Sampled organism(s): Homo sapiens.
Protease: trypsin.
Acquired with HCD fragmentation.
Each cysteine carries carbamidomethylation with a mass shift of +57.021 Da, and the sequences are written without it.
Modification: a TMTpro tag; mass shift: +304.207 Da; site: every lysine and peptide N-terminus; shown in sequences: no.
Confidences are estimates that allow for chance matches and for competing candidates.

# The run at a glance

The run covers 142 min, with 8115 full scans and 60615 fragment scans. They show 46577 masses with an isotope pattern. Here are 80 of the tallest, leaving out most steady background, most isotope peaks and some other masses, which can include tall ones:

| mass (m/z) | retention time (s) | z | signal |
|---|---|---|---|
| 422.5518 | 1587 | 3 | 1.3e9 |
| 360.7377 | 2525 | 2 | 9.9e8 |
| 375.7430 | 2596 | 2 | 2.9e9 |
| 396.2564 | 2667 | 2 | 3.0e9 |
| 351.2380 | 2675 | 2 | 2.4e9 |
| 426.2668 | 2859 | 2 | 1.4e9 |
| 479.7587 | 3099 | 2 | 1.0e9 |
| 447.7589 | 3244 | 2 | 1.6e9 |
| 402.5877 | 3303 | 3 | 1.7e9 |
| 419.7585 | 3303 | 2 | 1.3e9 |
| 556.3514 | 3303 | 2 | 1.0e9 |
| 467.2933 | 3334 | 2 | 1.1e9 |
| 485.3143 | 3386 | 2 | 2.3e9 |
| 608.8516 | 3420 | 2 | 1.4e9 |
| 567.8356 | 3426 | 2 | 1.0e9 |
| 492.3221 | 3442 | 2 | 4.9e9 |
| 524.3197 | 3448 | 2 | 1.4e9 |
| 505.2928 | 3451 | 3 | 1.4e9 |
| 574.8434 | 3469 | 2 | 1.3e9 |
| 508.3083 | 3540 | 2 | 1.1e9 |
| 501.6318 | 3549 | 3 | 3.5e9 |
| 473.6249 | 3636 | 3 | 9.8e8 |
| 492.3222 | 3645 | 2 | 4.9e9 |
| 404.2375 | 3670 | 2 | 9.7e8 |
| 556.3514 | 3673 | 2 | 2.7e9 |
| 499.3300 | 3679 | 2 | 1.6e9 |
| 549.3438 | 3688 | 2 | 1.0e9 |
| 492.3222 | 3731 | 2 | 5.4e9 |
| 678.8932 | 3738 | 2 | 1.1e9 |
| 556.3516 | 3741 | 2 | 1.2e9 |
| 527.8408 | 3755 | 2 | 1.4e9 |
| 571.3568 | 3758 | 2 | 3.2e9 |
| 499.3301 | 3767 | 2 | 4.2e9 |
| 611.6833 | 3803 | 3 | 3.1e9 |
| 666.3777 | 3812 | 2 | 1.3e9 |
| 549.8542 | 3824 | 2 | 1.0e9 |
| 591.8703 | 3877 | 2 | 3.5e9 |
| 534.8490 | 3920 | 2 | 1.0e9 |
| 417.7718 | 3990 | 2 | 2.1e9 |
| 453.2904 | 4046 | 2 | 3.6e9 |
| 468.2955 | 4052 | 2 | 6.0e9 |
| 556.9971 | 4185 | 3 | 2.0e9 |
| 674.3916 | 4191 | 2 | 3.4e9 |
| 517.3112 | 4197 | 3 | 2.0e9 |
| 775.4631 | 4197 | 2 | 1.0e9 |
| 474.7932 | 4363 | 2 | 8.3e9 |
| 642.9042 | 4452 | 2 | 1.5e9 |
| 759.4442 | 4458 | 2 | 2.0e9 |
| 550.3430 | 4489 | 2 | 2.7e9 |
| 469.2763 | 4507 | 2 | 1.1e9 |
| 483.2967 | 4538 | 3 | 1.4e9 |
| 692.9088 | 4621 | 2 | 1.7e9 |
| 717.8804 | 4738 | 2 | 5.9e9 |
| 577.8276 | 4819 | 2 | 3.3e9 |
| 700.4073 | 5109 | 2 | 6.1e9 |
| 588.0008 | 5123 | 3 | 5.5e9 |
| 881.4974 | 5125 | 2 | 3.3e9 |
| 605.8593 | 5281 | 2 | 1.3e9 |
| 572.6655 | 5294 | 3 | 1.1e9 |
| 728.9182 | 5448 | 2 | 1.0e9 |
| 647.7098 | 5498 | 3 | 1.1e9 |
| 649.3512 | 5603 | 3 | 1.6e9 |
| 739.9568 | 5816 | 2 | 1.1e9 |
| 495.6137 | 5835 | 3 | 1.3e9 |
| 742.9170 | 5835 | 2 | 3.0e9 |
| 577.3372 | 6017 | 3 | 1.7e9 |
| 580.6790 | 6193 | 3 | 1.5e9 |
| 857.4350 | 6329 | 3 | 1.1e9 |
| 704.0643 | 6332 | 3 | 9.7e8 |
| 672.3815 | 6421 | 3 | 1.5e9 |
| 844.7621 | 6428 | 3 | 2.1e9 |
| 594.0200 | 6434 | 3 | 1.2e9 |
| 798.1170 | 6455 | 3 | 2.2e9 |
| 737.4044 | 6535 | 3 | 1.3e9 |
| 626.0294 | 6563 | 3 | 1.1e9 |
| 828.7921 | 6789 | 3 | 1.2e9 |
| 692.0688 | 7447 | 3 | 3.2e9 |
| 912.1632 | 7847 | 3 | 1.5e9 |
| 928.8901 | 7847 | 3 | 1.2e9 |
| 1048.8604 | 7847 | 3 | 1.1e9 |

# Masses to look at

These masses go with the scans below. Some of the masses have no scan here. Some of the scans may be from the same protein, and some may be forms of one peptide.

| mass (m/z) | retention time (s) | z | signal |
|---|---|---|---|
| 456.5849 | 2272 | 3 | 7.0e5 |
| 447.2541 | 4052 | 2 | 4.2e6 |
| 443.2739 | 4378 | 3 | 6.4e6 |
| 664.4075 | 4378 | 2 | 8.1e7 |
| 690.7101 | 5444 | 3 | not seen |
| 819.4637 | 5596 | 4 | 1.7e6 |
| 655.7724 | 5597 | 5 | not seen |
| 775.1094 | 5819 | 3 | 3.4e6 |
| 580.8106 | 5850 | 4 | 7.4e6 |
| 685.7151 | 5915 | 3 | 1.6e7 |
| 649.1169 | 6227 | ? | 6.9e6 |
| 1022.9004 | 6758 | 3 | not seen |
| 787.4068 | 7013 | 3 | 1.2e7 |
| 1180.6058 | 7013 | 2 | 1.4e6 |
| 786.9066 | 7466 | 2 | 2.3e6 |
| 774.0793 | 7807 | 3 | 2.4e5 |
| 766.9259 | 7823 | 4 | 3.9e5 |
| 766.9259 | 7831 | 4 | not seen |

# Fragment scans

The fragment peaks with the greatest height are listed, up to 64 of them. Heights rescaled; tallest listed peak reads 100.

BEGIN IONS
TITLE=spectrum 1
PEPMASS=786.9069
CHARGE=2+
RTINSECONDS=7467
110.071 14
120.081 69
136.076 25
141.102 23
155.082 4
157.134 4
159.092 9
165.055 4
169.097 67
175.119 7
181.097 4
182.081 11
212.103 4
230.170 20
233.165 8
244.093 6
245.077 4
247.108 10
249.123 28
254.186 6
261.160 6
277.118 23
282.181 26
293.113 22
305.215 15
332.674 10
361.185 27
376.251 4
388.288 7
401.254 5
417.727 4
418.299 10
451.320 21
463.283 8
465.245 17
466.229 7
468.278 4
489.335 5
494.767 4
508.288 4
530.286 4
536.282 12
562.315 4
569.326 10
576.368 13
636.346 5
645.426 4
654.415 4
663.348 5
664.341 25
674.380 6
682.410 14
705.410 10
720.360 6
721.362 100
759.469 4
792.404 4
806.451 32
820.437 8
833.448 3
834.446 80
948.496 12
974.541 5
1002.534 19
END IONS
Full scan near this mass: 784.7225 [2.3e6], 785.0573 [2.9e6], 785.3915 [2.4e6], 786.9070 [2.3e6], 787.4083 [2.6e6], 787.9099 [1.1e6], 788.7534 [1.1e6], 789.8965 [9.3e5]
Call: CAQGLPAIFEY
Probability correct: 99%
Marked peaks:
immonium F	120.081
immonium Y	136.076
internal-PA-CO	141.102
internal-PA	169.097
y(1)+	182.081
internal-IF-CO	233.165
internal-FE-CO	249.123
internal-IF	261.160
internal-FE	277.118
internal-LPA	282.181
y(2)-H2O+	293.113
cleaved tag	305.215
b(1)+	465.245
a(2)+	508.288
b(2)+	536.282
a(3)+	636.346
b(3)+	664.341
b(4)+	721.362
a(5)+	806.451
b(5)+	834.446
a(7)+	974.541
b(7)+	1002.534

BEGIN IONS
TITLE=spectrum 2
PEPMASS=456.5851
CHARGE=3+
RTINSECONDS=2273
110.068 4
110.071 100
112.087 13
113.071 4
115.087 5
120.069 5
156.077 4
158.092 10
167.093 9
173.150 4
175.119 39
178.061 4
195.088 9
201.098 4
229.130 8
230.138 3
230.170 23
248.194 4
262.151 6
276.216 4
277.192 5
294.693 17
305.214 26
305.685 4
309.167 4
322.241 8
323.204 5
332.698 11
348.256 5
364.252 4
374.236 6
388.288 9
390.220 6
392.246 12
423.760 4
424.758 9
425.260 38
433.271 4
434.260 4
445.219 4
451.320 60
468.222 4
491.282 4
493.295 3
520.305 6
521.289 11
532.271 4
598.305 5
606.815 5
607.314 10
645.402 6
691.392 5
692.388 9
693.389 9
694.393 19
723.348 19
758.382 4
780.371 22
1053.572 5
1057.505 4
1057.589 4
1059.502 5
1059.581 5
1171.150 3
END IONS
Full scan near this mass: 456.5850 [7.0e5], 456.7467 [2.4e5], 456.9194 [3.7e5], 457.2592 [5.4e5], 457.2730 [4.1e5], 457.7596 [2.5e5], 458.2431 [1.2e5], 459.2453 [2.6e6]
Call: SESDGHK
Probability correct: 99%
Marked peaks:
immonium H	110.071
y(2)++	294.693
cleaved tag	305.214
y(3)++	323.204
a(1)+	364.252
b(1)+	392.246
y(1)+	451.320
a(2)+	493.295
b(2)+	521.289
y(3)+	645.402
b(4)+	723.348
b(5)+	780.371

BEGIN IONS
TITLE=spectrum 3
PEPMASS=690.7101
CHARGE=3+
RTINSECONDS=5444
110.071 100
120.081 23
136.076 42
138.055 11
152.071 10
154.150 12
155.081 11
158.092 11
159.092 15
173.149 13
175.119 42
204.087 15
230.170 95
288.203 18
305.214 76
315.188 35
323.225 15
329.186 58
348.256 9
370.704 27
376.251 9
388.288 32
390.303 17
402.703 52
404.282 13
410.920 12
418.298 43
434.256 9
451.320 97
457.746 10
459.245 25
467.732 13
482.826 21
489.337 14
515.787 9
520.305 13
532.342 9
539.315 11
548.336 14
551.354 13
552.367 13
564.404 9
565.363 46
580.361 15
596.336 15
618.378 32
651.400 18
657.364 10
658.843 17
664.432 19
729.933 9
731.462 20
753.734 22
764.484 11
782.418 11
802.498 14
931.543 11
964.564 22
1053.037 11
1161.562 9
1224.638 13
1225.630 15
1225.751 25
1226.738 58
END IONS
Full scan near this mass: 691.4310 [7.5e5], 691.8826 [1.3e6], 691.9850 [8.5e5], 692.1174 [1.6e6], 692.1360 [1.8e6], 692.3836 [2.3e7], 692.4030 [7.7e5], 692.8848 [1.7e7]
Call: QSHM(+15.99)LLIEDMTK
Probability correct: 95%
Marked peaks:
immonium H	110.071
cleaved tag	305.214
b(3)++	329.186
b(4)++	402.703
y(1)+	451.320
b(5)++	459.245
b(6)++	515.787
b(2)+	520.305
y(2)+	552.367
b(3)+	657.364

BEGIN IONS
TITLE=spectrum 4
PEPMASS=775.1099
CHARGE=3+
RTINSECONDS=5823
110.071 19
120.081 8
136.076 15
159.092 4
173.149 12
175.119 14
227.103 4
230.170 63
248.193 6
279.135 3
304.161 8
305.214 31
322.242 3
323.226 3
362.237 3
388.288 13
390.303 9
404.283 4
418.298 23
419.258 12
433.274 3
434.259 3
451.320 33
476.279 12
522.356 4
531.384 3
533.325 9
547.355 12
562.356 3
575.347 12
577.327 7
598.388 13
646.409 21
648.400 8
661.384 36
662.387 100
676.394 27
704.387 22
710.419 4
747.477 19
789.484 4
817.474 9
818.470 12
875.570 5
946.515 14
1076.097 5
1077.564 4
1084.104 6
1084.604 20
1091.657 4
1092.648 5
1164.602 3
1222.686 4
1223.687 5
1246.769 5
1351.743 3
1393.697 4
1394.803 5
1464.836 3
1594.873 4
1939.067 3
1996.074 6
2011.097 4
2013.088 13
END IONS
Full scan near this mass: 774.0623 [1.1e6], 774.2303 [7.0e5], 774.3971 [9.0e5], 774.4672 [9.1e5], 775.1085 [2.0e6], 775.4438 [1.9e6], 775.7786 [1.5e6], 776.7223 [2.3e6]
Call: NGVEIEMSEKFK
Probability correct: 99%
Marked peaks:
immonium F	120.081
cleaved tag	305.214
b(1)+	419.258
y(1)+	451.320
b(2)+	476.279
a(3)+	547.355
b(3)+	575.347
y(2)+	598.388
a(4)+	676.394
b(4)+	704.387
a(5)+	789.484
b(5)+	817.474
b(6)+	946.515
b(7)+	1077.564
y(5)+	1246.769

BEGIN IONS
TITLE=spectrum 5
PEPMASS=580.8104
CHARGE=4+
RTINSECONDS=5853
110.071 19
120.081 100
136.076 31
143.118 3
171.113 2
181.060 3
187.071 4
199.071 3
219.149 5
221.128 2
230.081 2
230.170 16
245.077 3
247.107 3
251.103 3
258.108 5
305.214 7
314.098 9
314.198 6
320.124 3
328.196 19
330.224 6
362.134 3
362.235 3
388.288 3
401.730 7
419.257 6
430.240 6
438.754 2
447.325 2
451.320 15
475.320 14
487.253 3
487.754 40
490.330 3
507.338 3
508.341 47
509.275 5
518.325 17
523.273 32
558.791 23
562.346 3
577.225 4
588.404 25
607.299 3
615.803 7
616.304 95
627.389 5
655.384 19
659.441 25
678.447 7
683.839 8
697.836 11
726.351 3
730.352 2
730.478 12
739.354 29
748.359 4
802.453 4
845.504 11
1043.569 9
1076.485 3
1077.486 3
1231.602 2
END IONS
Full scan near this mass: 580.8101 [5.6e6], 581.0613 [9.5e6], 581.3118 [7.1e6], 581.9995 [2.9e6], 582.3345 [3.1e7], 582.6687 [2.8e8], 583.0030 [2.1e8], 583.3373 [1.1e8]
Call: NVHFGDAADYTFVAGK
Probability correct: 99%
Marked peaks:
immonium H	110.071
immonium F	120.081
immonium Y	136.076
internal-VA-CO	143.118
internal-VA	171.113
internal-DA	187.071
internal-DAA	258.108
cleaved tag	305.214
internal-FGD	320.124
b(3)++	328.196
b(4)++	401.730
b(1)+	419.257
b(5)++	430.240
y(1)+	451.320
b(6)++	487.754
a(2)+	490.330
y(2)+	508.341
b(2)+	518.325
b(7)++	523.273
b(8)++	558.791
y(3)-NH3+	562.346
b(9)-H2O++	607.299
b(9)++	616.304
a(3)+	627.389
b(3)+	655.384
y(4)+	678.447
b(10)++	697.836
b(11)-H2O++	739.354
b(11)++	748.359
b(4)+	802.453
b(9)+	1231.602

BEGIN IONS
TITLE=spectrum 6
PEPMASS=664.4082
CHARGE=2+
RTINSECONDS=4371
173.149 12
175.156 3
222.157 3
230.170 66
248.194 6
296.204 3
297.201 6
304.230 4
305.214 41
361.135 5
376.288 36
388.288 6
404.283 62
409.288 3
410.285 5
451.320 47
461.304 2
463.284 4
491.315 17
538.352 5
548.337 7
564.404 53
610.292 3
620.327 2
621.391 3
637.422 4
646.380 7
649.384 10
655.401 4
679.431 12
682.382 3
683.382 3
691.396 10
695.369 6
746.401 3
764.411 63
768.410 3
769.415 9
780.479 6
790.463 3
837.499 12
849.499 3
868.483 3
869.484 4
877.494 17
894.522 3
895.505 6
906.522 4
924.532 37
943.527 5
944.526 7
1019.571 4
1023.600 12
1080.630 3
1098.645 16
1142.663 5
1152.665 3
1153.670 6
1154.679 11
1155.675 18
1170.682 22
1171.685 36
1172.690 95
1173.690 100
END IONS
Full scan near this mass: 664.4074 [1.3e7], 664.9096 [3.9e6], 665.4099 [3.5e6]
Call: VSGTDLK
Probability correct: 99%
Marked peaks:
cleaved tag	305.214
internal-SGTD	361.135
a(1)+	376.288
b(1)+	404.283
y(1)+	451.320
b(2)+	491.315
b(3)+	548.337
y(2)+	564.404
a(4)+	621.391
b(4)+	649.384
precursor-H2O++	655.401
y(3)+	679.431
b(5)-H2O+	746.401
b(5)+	764.411
y(4)+	780.479
y(5)+	837.499
a(6)+	849.499
b(6)+	877.494
y(6)-H2O+	906.522
y(6)+	924.532

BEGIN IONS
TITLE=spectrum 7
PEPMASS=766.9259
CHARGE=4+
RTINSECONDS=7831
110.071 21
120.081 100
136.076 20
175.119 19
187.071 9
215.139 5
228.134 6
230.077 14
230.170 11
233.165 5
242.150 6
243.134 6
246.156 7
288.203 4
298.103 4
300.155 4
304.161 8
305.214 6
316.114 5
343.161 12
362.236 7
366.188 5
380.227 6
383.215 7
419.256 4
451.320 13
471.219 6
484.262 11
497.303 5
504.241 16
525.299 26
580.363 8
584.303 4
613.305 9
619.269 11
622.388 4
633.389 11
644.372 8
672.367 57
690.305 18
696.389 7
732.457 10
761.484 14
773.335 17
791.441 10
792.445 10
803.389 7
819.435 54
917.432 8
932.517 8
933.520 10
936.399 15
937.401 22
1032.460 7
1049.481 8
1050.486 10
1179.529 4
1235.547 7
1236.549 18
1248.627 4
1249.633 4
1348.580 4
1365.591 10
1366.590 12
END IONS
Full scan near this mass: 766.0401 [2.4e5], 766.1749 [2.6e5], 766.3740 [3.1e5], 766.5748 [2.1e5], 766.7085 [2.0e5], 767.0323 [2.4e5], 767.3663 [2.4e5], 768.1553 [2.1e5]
Call: NLTVTETQDAVFTVELTHPNVK
Probability correct: 60%
Marked peaks:
immonium H	110.071
immonium F	120.081
cleaved tag	305.214
b(1)+	419.256
y(1)+	451.320
b(3)+	633.389
b(4)+	732.457
y(4)+	761.484
b(20)-NH3++	1249.633

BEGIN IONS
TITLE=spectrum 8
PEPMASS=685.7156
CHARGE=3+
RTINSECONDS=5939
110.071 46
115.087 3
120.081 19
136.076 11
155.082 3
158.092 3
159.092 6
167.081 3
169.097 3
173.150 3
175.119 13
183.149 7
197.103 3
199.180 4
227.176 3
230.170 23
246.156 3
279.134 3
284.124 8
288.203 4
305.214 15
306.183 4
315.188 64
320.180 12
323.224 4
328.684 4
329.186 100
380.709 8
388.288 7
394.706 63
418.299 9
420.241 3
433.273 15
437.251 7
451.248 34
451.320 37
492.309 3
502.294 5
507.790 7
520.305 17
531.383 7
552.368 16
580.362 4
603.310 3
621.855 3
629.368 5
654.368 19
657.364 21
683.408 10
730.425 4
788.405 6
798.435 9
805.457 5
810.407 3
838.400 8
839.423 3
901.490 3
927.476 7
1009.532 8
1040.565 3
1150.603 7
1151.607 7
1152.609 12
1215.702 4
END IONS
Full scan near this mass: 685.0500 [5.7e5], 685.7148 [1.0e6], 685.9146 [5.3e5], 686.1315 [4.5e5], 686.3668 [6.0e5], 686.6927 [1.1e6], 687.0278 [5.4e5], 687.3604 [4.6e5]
Call: QSHMLLIEDMTK as its M+1 isotope
Probability correct: 99%
Marked peaks:
immonium H	110.071
internal-LL-CO	199.180
internal-LL	227.176
cleaved tag	305.214
b(3)-H2O++	320.180
b(3)++	329.186
b(4)++	394.706
b(1)+	433.273
b(5)++	451.248
y(1)+	451.320
a(2)+	492.309
b(2)-H2O+	502.294
b(6)++	507.790
b(2)+	520.305
y(2)+	552.368
a(3)+	629.368
b(3)+	657.364
y(3)+	683.408
b(4)+	788.405
y(4)+	798.435
b(5)+	901.490
y(5)+	927.476
y(6)+	1040.565

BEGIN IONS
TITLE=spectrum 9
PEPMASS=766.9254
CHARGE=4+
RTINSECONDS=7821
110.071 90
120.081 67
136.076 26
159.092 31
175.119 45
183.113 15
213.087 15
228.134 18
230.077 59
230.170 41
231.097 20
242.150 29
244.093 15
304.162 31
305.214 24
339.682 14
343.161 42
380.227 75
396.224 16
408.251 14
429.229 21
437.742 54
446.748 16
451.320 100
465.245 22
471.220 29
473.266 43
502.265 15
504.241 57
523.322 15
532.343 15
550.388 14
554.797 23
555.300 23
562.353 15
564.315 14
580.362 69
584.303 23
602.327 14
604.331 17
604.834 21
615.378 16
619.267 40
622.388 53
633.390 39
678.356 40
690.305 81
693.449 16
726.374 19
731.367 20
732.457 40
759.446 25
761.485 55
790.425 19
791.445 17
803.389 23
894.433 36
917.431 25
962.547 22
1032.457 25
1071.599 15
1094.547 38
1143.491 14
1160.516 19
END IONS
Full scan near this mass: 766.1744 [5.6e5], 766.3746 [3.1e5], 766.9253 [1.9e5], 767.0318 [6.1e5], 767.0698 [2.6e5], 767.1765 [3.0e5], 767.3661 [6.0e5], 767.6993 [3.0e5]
Call: NLTVTETQDAVFTVELTHPNVK
Probability correct: 90%
Marked peaks:
immonium H	110.071
immonium F	120.081
cleaved tag	305.214
y(1)+	451.320
b(2)+	532.343
y(2)+	550.388
b(3)-H2O+	615.378
b(3)+	633.390
b(4)+	732.457
y(4)+	761.485
b(6)+	962.547

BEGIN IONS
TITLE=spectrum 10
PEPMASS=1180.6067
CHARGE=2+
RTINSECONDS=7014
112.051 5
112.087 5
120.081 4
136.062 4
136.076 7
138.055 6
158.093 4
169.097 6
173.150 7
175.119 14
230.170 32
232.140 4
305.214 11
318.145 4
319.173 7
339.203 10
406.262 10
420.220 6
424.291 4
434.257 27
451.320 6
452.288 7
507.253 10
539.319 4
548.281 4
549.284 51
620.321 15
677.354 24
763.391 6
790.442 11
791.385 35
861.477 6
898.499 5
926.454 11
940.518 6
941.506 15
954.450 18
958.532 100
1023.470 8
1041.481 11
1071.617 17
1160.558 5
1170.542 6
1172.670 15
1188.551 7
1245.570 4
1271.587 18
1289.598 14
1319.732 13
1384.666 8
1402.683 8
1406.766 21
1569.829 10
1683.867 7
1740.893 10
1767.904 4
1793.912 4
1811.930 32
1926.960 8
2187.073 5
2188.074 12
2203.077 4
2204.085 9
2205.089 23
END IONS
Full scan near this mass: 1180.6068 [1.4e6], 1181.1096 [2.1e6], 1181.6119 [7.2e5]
Call: EDAGNYSFTIPALGLSTSGR
Probability correct: 99%
Marked peaks:
immonium R-NH3	112.087
immonium F	120.081
immonium Y	136.076
y(1)-NH3+	158.093
internal-PA	169.097
y(1)+	175.119
y(2)+	232.140
cleaved tag	305.214
y(3)+	319.173
internal-PALG	339.203
a(1)+	406.262
y(4)+	420.220
b(1)+	434.257
internal-PALGL	452.288
y(5)+	507.253
internal-PALGLS	539.319
b(2)+	549.284
b(3)+	620.321
a(5)+	763.391
y(8)+	790.442
b(5)+	791.385
y(9)+	861.477
a(6)+	926.454
y(10)-H2O+	940.518
y(10)-NH3+	941.506
b(6)+	954.450
y(10)+	958.532
b(7)-H2O+	1023.470
b(7)+	1041.481
y(11)+	1071.617
a(8)+	1160.558
b(8)-H2O+	1170.542
y(12)+	1172.670
b(8)+	1188.551
b(9)-H2O+	1271.587
b(9)+	1289.598
y(13)+	1319.732
b(10)-H2O+	1384.666
b(10)+	1402.683
y(14)+	1406.766
y(15)+	1569.829
b(13)+	1683.867
y(18)-H2O+	1793.912
y(18)+	1811.930
y(19)+	1926.960

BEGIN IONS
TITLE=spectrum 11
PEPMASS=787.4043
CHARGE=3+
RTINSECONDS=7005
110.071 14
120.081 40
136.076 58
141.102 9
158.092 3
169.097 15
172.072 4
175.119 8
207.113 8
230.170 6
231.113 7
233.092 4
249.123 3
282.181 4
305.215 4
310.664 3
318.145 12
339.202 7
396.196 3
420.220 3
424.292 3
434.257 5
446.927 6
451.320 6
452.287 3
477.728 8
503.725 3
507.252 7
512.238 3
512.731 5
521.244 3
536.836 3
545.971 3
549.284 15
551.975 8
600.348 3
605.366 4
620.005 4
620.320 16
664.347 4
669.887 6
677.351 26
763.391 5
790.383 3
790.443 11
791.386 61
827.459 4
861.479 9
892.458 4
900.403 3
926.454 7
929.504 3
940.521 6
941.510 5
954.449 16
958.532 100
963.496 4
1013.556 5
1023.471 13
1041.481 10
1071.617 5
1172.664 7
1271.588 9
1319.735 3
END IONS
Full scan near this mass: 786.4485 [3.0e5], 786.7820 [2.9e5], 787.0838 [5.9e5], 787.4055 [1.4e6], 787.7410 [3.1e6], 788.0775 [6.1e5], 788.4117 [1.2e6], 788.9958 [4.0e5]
Same neutral mass as scan 10, in a different charge state and at about the same time. Shared peaks include that scan's y(4)+, y(5)+, y(8)+, y(9)+, y(10)+, y(11)+, y(12)+ and y(13)+.
Call: EDAGNYSFTIPALGLSTSGR
Probability correct: 99%
Marked peaks:
immonium F	120.081
immonium Y	136.076
internal-PA-CO	141.102
y(1)-NH3+	158.092
internal-PA	169.097
internal-GN	172.072
y(1)+	175.119
internal-FT-H2O	231.113
internal-FT	249.123
internal-IPA	282.181
cleaved tag	305.215
internal-PALG	339.202
y(4)+	420.220
b(1)+	434.257
internal-PALGL	452.287
y(5)+	507.252
b(2)+	549.284
b(3)+	620.320
a(5)+	763.391
y(8)+	790.443
b(5)+	791.386
y(9)+	861.479
a(6)+	926.454
y(10)-H2O+	940.521
y(10)-NH3+	941.510
b(6)+	954.449
y(10)+	958.532
b(7)-H2O+	1023.471
b(7)+	1041.481
y(11)+	1071.617
y(12)+	1172.664
b(9)-H2O+	1271.588
y(13)+	1319.735

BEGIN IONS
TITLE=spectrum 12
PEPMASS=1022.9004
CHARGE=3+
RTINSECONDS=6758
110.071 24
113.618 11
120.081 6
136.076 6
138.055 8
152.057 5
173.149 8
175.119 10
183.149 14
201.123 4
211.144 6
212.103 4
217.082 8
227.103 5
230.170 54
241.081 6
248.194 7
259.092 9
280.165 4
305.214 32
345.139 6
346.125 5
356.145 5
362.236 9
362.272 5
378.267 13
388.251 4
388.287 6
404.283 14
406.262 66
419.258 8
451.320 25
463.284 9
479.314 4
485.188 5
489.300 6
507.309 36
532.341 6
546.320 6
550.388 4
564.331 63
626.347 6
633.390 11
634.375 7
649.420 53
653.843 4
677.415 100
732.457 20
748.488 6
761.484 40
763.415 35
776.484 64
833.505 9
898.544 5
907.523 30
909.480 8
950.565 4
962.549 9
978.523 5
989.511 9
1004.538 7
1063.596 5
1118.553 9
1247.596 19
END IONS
Call: NLTVTETQDAVFTVELTHPNVK as its M+2 isotope
Probability correct: 99%
Marked peaks:
immonium H	110.071
immonium F	120.081
cleaved tag	305.214
b(1)+	419.258
y(1)+	451.320
b(2)+	532.341
y(2)+	550.388
b(3)+	633.390
b(4)+	732.457
y(4)+	761.484
b(5)+	833.505
y(5)+	898.544
b(6)+	962.549
b(7)+	1063.596

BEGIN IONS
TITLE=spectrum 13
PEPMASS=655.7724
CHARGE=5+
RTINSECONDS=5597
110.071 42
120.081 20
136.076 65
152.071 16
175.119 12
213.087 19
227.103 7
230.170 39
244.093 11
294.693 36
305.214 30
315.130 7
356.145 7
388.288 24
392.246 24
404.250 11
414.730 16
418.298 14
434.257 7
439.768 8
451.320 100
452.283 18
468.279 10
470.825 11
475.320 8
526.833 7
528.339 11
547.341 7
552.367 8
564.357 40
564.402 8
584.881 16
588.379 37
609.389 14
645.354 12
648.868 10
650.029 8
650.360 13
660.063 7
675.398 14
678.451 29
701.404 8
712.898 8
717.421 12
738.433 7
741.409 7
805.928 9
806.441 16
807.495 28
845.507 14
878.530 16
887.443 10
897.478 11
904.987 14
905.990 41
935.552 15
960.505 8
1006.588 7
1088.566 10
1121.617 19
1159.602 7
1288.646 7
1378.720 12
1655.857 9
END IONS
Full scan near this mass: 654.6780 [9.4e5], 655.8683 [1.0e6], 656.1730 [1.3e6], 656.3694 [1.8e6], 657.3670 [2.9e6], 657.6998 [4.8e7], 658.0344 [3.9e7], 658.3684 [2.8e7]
Call: DVTKEDQGEYSFVIDGKK
Probability correct: 99%
Marked peaks:
immonium F	120.081
immonium Y	136.076
cleaved tag	305.214
internal-QGE	315.130
a(1)+	392.246
y(1)+	451.320
y(3)++	470.825
b(4)++	526.833
y(4)++	528.339
y(5)++	584.881
b(6)++	648.868
b(7)++	712.898
b(8)++	741.409
b(9)++	805.928

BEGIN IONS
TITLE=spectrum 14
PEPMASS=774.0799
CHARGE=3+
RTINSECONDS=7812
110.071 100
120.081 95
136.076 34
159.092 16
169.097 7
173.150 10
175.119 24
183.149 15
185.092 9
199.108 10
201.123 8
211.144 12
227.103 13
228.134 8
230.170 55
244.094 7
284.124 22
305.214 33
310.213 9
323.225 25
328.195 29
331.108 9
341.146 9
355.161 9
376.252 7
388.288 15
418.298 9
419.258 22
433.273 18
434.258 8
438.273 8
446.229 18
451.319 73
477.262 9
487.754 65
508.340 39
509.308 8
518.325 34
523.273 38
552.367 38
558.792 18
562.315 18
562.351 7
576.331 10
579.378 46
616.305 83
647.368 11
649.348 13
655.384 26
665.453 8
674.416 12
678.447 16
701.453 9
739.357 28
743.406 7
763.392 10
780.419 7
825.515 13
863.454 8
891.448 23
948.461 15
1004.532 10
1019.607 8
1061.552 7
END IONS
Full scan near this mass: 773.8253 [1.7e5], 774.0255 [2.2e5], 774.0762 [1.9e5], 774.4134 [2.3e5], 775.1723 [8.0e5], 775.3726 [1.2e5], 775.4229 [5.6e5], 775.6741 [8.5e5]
The same neutral mass as scan 5, in a different charge state, but 33 min later. Shared peaks include scan 5's b(3)++, b(6)++, b(7)++, b(8)++, b(9)++, y(1)+, y(2)+ and y(4)+.
Call: NVHFGDAADYTFVAGK
Probability correct: 99%
Marked peaks:
immonium H	110.071
immonium F	120.081
immonium Y	136.076
internal-VAG	228.134
internal-GDA	244.094
cleaved tag	305.214
b(3)++	328.195
b(1)+	419.258
y(1)+	451.319
b(6)++	487.754
y(2)+	508.340
b(2)+	518.325
b(7)++	523.273
b(8)++	558.792
y(3)-NH3+	562.351
y(3)+	579.378
b(9)++	616.305
b(3)+	655.384
y(4)+	678.447
b(11)-H2O++	739.357
y(5)+	825.515

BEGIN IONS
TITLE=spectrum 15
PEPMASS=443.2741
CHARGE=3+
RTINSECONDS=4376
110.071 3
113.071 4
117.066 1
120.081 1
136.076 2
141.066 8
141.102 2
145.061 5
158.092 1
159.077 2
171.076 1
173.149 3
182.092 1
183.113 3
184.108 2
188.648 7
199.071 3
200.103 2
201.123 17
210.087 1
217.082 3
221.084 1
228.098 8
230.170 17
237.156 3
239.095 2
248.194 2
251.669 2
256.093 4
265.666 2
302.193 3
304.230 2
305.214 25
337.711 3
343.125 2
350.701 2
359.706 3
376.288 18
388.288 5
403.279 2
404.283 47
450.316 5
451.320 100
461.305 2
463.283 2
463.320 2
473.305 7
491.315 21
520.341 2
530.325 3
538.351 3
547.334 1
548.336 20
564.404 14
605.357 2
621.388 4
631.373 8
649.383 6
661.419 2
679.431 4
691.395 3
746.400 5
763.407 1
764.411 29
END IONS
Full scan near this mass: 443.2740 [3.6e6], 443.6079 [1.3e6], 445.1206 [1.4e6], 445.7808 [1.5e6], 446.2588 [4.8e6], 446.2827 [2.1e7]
Same neutral mass as scan 6, at another charge and at about the same time. The peaks in common include that scan's b(1)+, b(2)+, b(3)+, b(4)+, b(5)+, y(1)+, y(2)+ and y(3)+.
Call: VSGTDLK
Probability correct: 99%
Marked peaks:
internal-SG-CO	117.066
internal-GT-H2O	141.066
internal-SG	145.061
internal-GT	159.077
internal-TD-H2O	199.071
internal-TD	217.082
cleaved tag	305.214
a(1)+	376.288
b(1)+	404.283
y(1)+	451.320
a(2)+	463.320
b(2)-H2O+	473.305
b(2)+	491.315
a(3)+	520.341
b(3)-H2O+	530.325
b(3)+	548.336
y(2)+	564.404
a(4)+	621.388
b(4)-H2O+	631.373
b(4)+	649.383
y(3)-H2O+	661.419
y(3)+	679.431
b(5)-H2O+	746.400
b(5)+	764.411

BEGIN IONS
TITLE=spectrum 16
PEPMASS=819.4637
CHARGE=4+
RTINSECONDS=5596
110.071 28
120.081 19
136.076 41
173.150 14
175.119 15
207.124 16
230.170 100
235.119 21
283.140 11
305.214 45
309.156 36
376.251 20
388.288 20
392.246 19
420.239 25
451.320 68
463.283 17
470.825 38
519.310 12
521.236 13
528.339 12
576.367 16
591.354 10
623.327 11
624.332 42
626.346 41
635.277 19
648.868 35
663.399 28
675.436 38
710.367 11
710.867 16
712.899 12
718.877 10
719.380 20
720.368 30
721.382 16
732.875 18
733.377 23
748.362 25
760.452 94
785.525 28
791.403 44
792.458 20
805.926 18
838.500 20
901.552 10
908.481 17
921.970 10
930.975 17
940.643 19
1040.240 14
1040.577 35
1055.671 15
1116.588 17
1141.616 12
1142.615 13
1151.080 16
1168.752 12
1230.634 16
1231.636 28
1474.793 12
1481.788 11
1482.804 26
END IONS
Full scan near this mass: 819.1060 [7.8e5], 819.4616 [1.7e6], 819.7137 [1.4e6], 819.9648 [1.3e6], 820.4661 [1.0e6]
Same neutral mass as scan 13, at another charge and at about the same time. The peaks in common include scan 13's b(6)++, b(7)++, b(9)++, y(1)+, y(3)++ and y(4)++.
Call: DVTKEDQGEYSFVIDGKK
Probability correct: 99%
Marked peaks:
immonium F	120.081
immonium Y	136.076
cleaved tag	305.214
a(1)+	392.246
b(1)+	420.239
y(1)+	451.320
y(3)++	470.825
b(2)+	519.310
y(4)++	528.339
y(5)-NH3++	576.367
b(5)++	591.354
b(6)++	648.868
internal-TKE	663.399
b(7)++	712.899
b(9)++	805.926
b(11)-H2O++	921.970
b(11)++	930.975
y(3)+	940.643
y(4)+	1055.671
y(5)+	1168.752

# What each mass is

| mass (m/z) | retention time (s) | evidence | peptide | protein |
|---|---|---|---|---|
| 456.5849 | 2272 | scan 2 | SESDGHK | TTN |
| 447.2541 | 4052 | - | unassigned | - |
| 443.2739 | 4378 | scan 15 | VSGTDLK | TTN |
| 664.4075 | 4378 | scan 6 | VSGTDLK | TTN |
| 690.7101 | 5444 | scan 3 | QSHM(+15.99)LLIEDMTK | TTN |
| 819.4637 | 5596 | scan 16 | DVTKEDQGEYSFVIDGKK | TTN |
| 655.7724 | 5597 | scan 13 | DVTKEDQGEYSFVIDGKK | TTN |
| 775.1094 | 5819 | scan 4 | NGVEIEMSEKFK | TTN |
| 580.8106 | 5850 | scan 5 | NVHFGDAADYTFVAGK | TTN |
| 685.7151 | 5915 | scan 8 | QSHMLLIEDMTK as its M+1 isotope | TTN |
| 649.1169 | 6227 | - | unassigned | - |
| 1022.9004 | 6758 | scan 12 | NLTVTETQDAVFTVELTHPNVK as its M+2 isotope | TTN |
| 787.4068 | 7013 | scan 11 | EDAGNYSFTIPALGLSTSGR | TTN |
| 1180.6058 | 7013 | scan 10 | EDAGNYSFTIPALGLSTSGR | TTN |
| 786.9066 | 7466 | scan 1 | CAQGLPAIFEY | TTN |
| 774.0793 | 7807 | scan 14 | NVHFGDAADYTFVAGK | TTN |
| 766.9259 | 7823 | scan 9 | NLTVTETQDAVFTVELTHPNVK | TTN |
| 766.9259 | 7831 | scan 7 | NLTVTETQDAVFTVELTHPNVK (uncertain) | TTN, if the peptide is right |

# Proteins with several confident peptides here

- Scans 1, 2, 3, 4, 5, 6, 8, 9, 10, 11, 12, 13, 14, 15 and 16: 9 peptides of Titin (TTN, Q8WZ42). These scans cover residues 2327-2344, 2408-2439, 2667-2673, 2715-2736, 2917-2928, 3029-3044, 3368-3374 and 3632-3642 of its 34350 residues. Scan 7 may belong here too.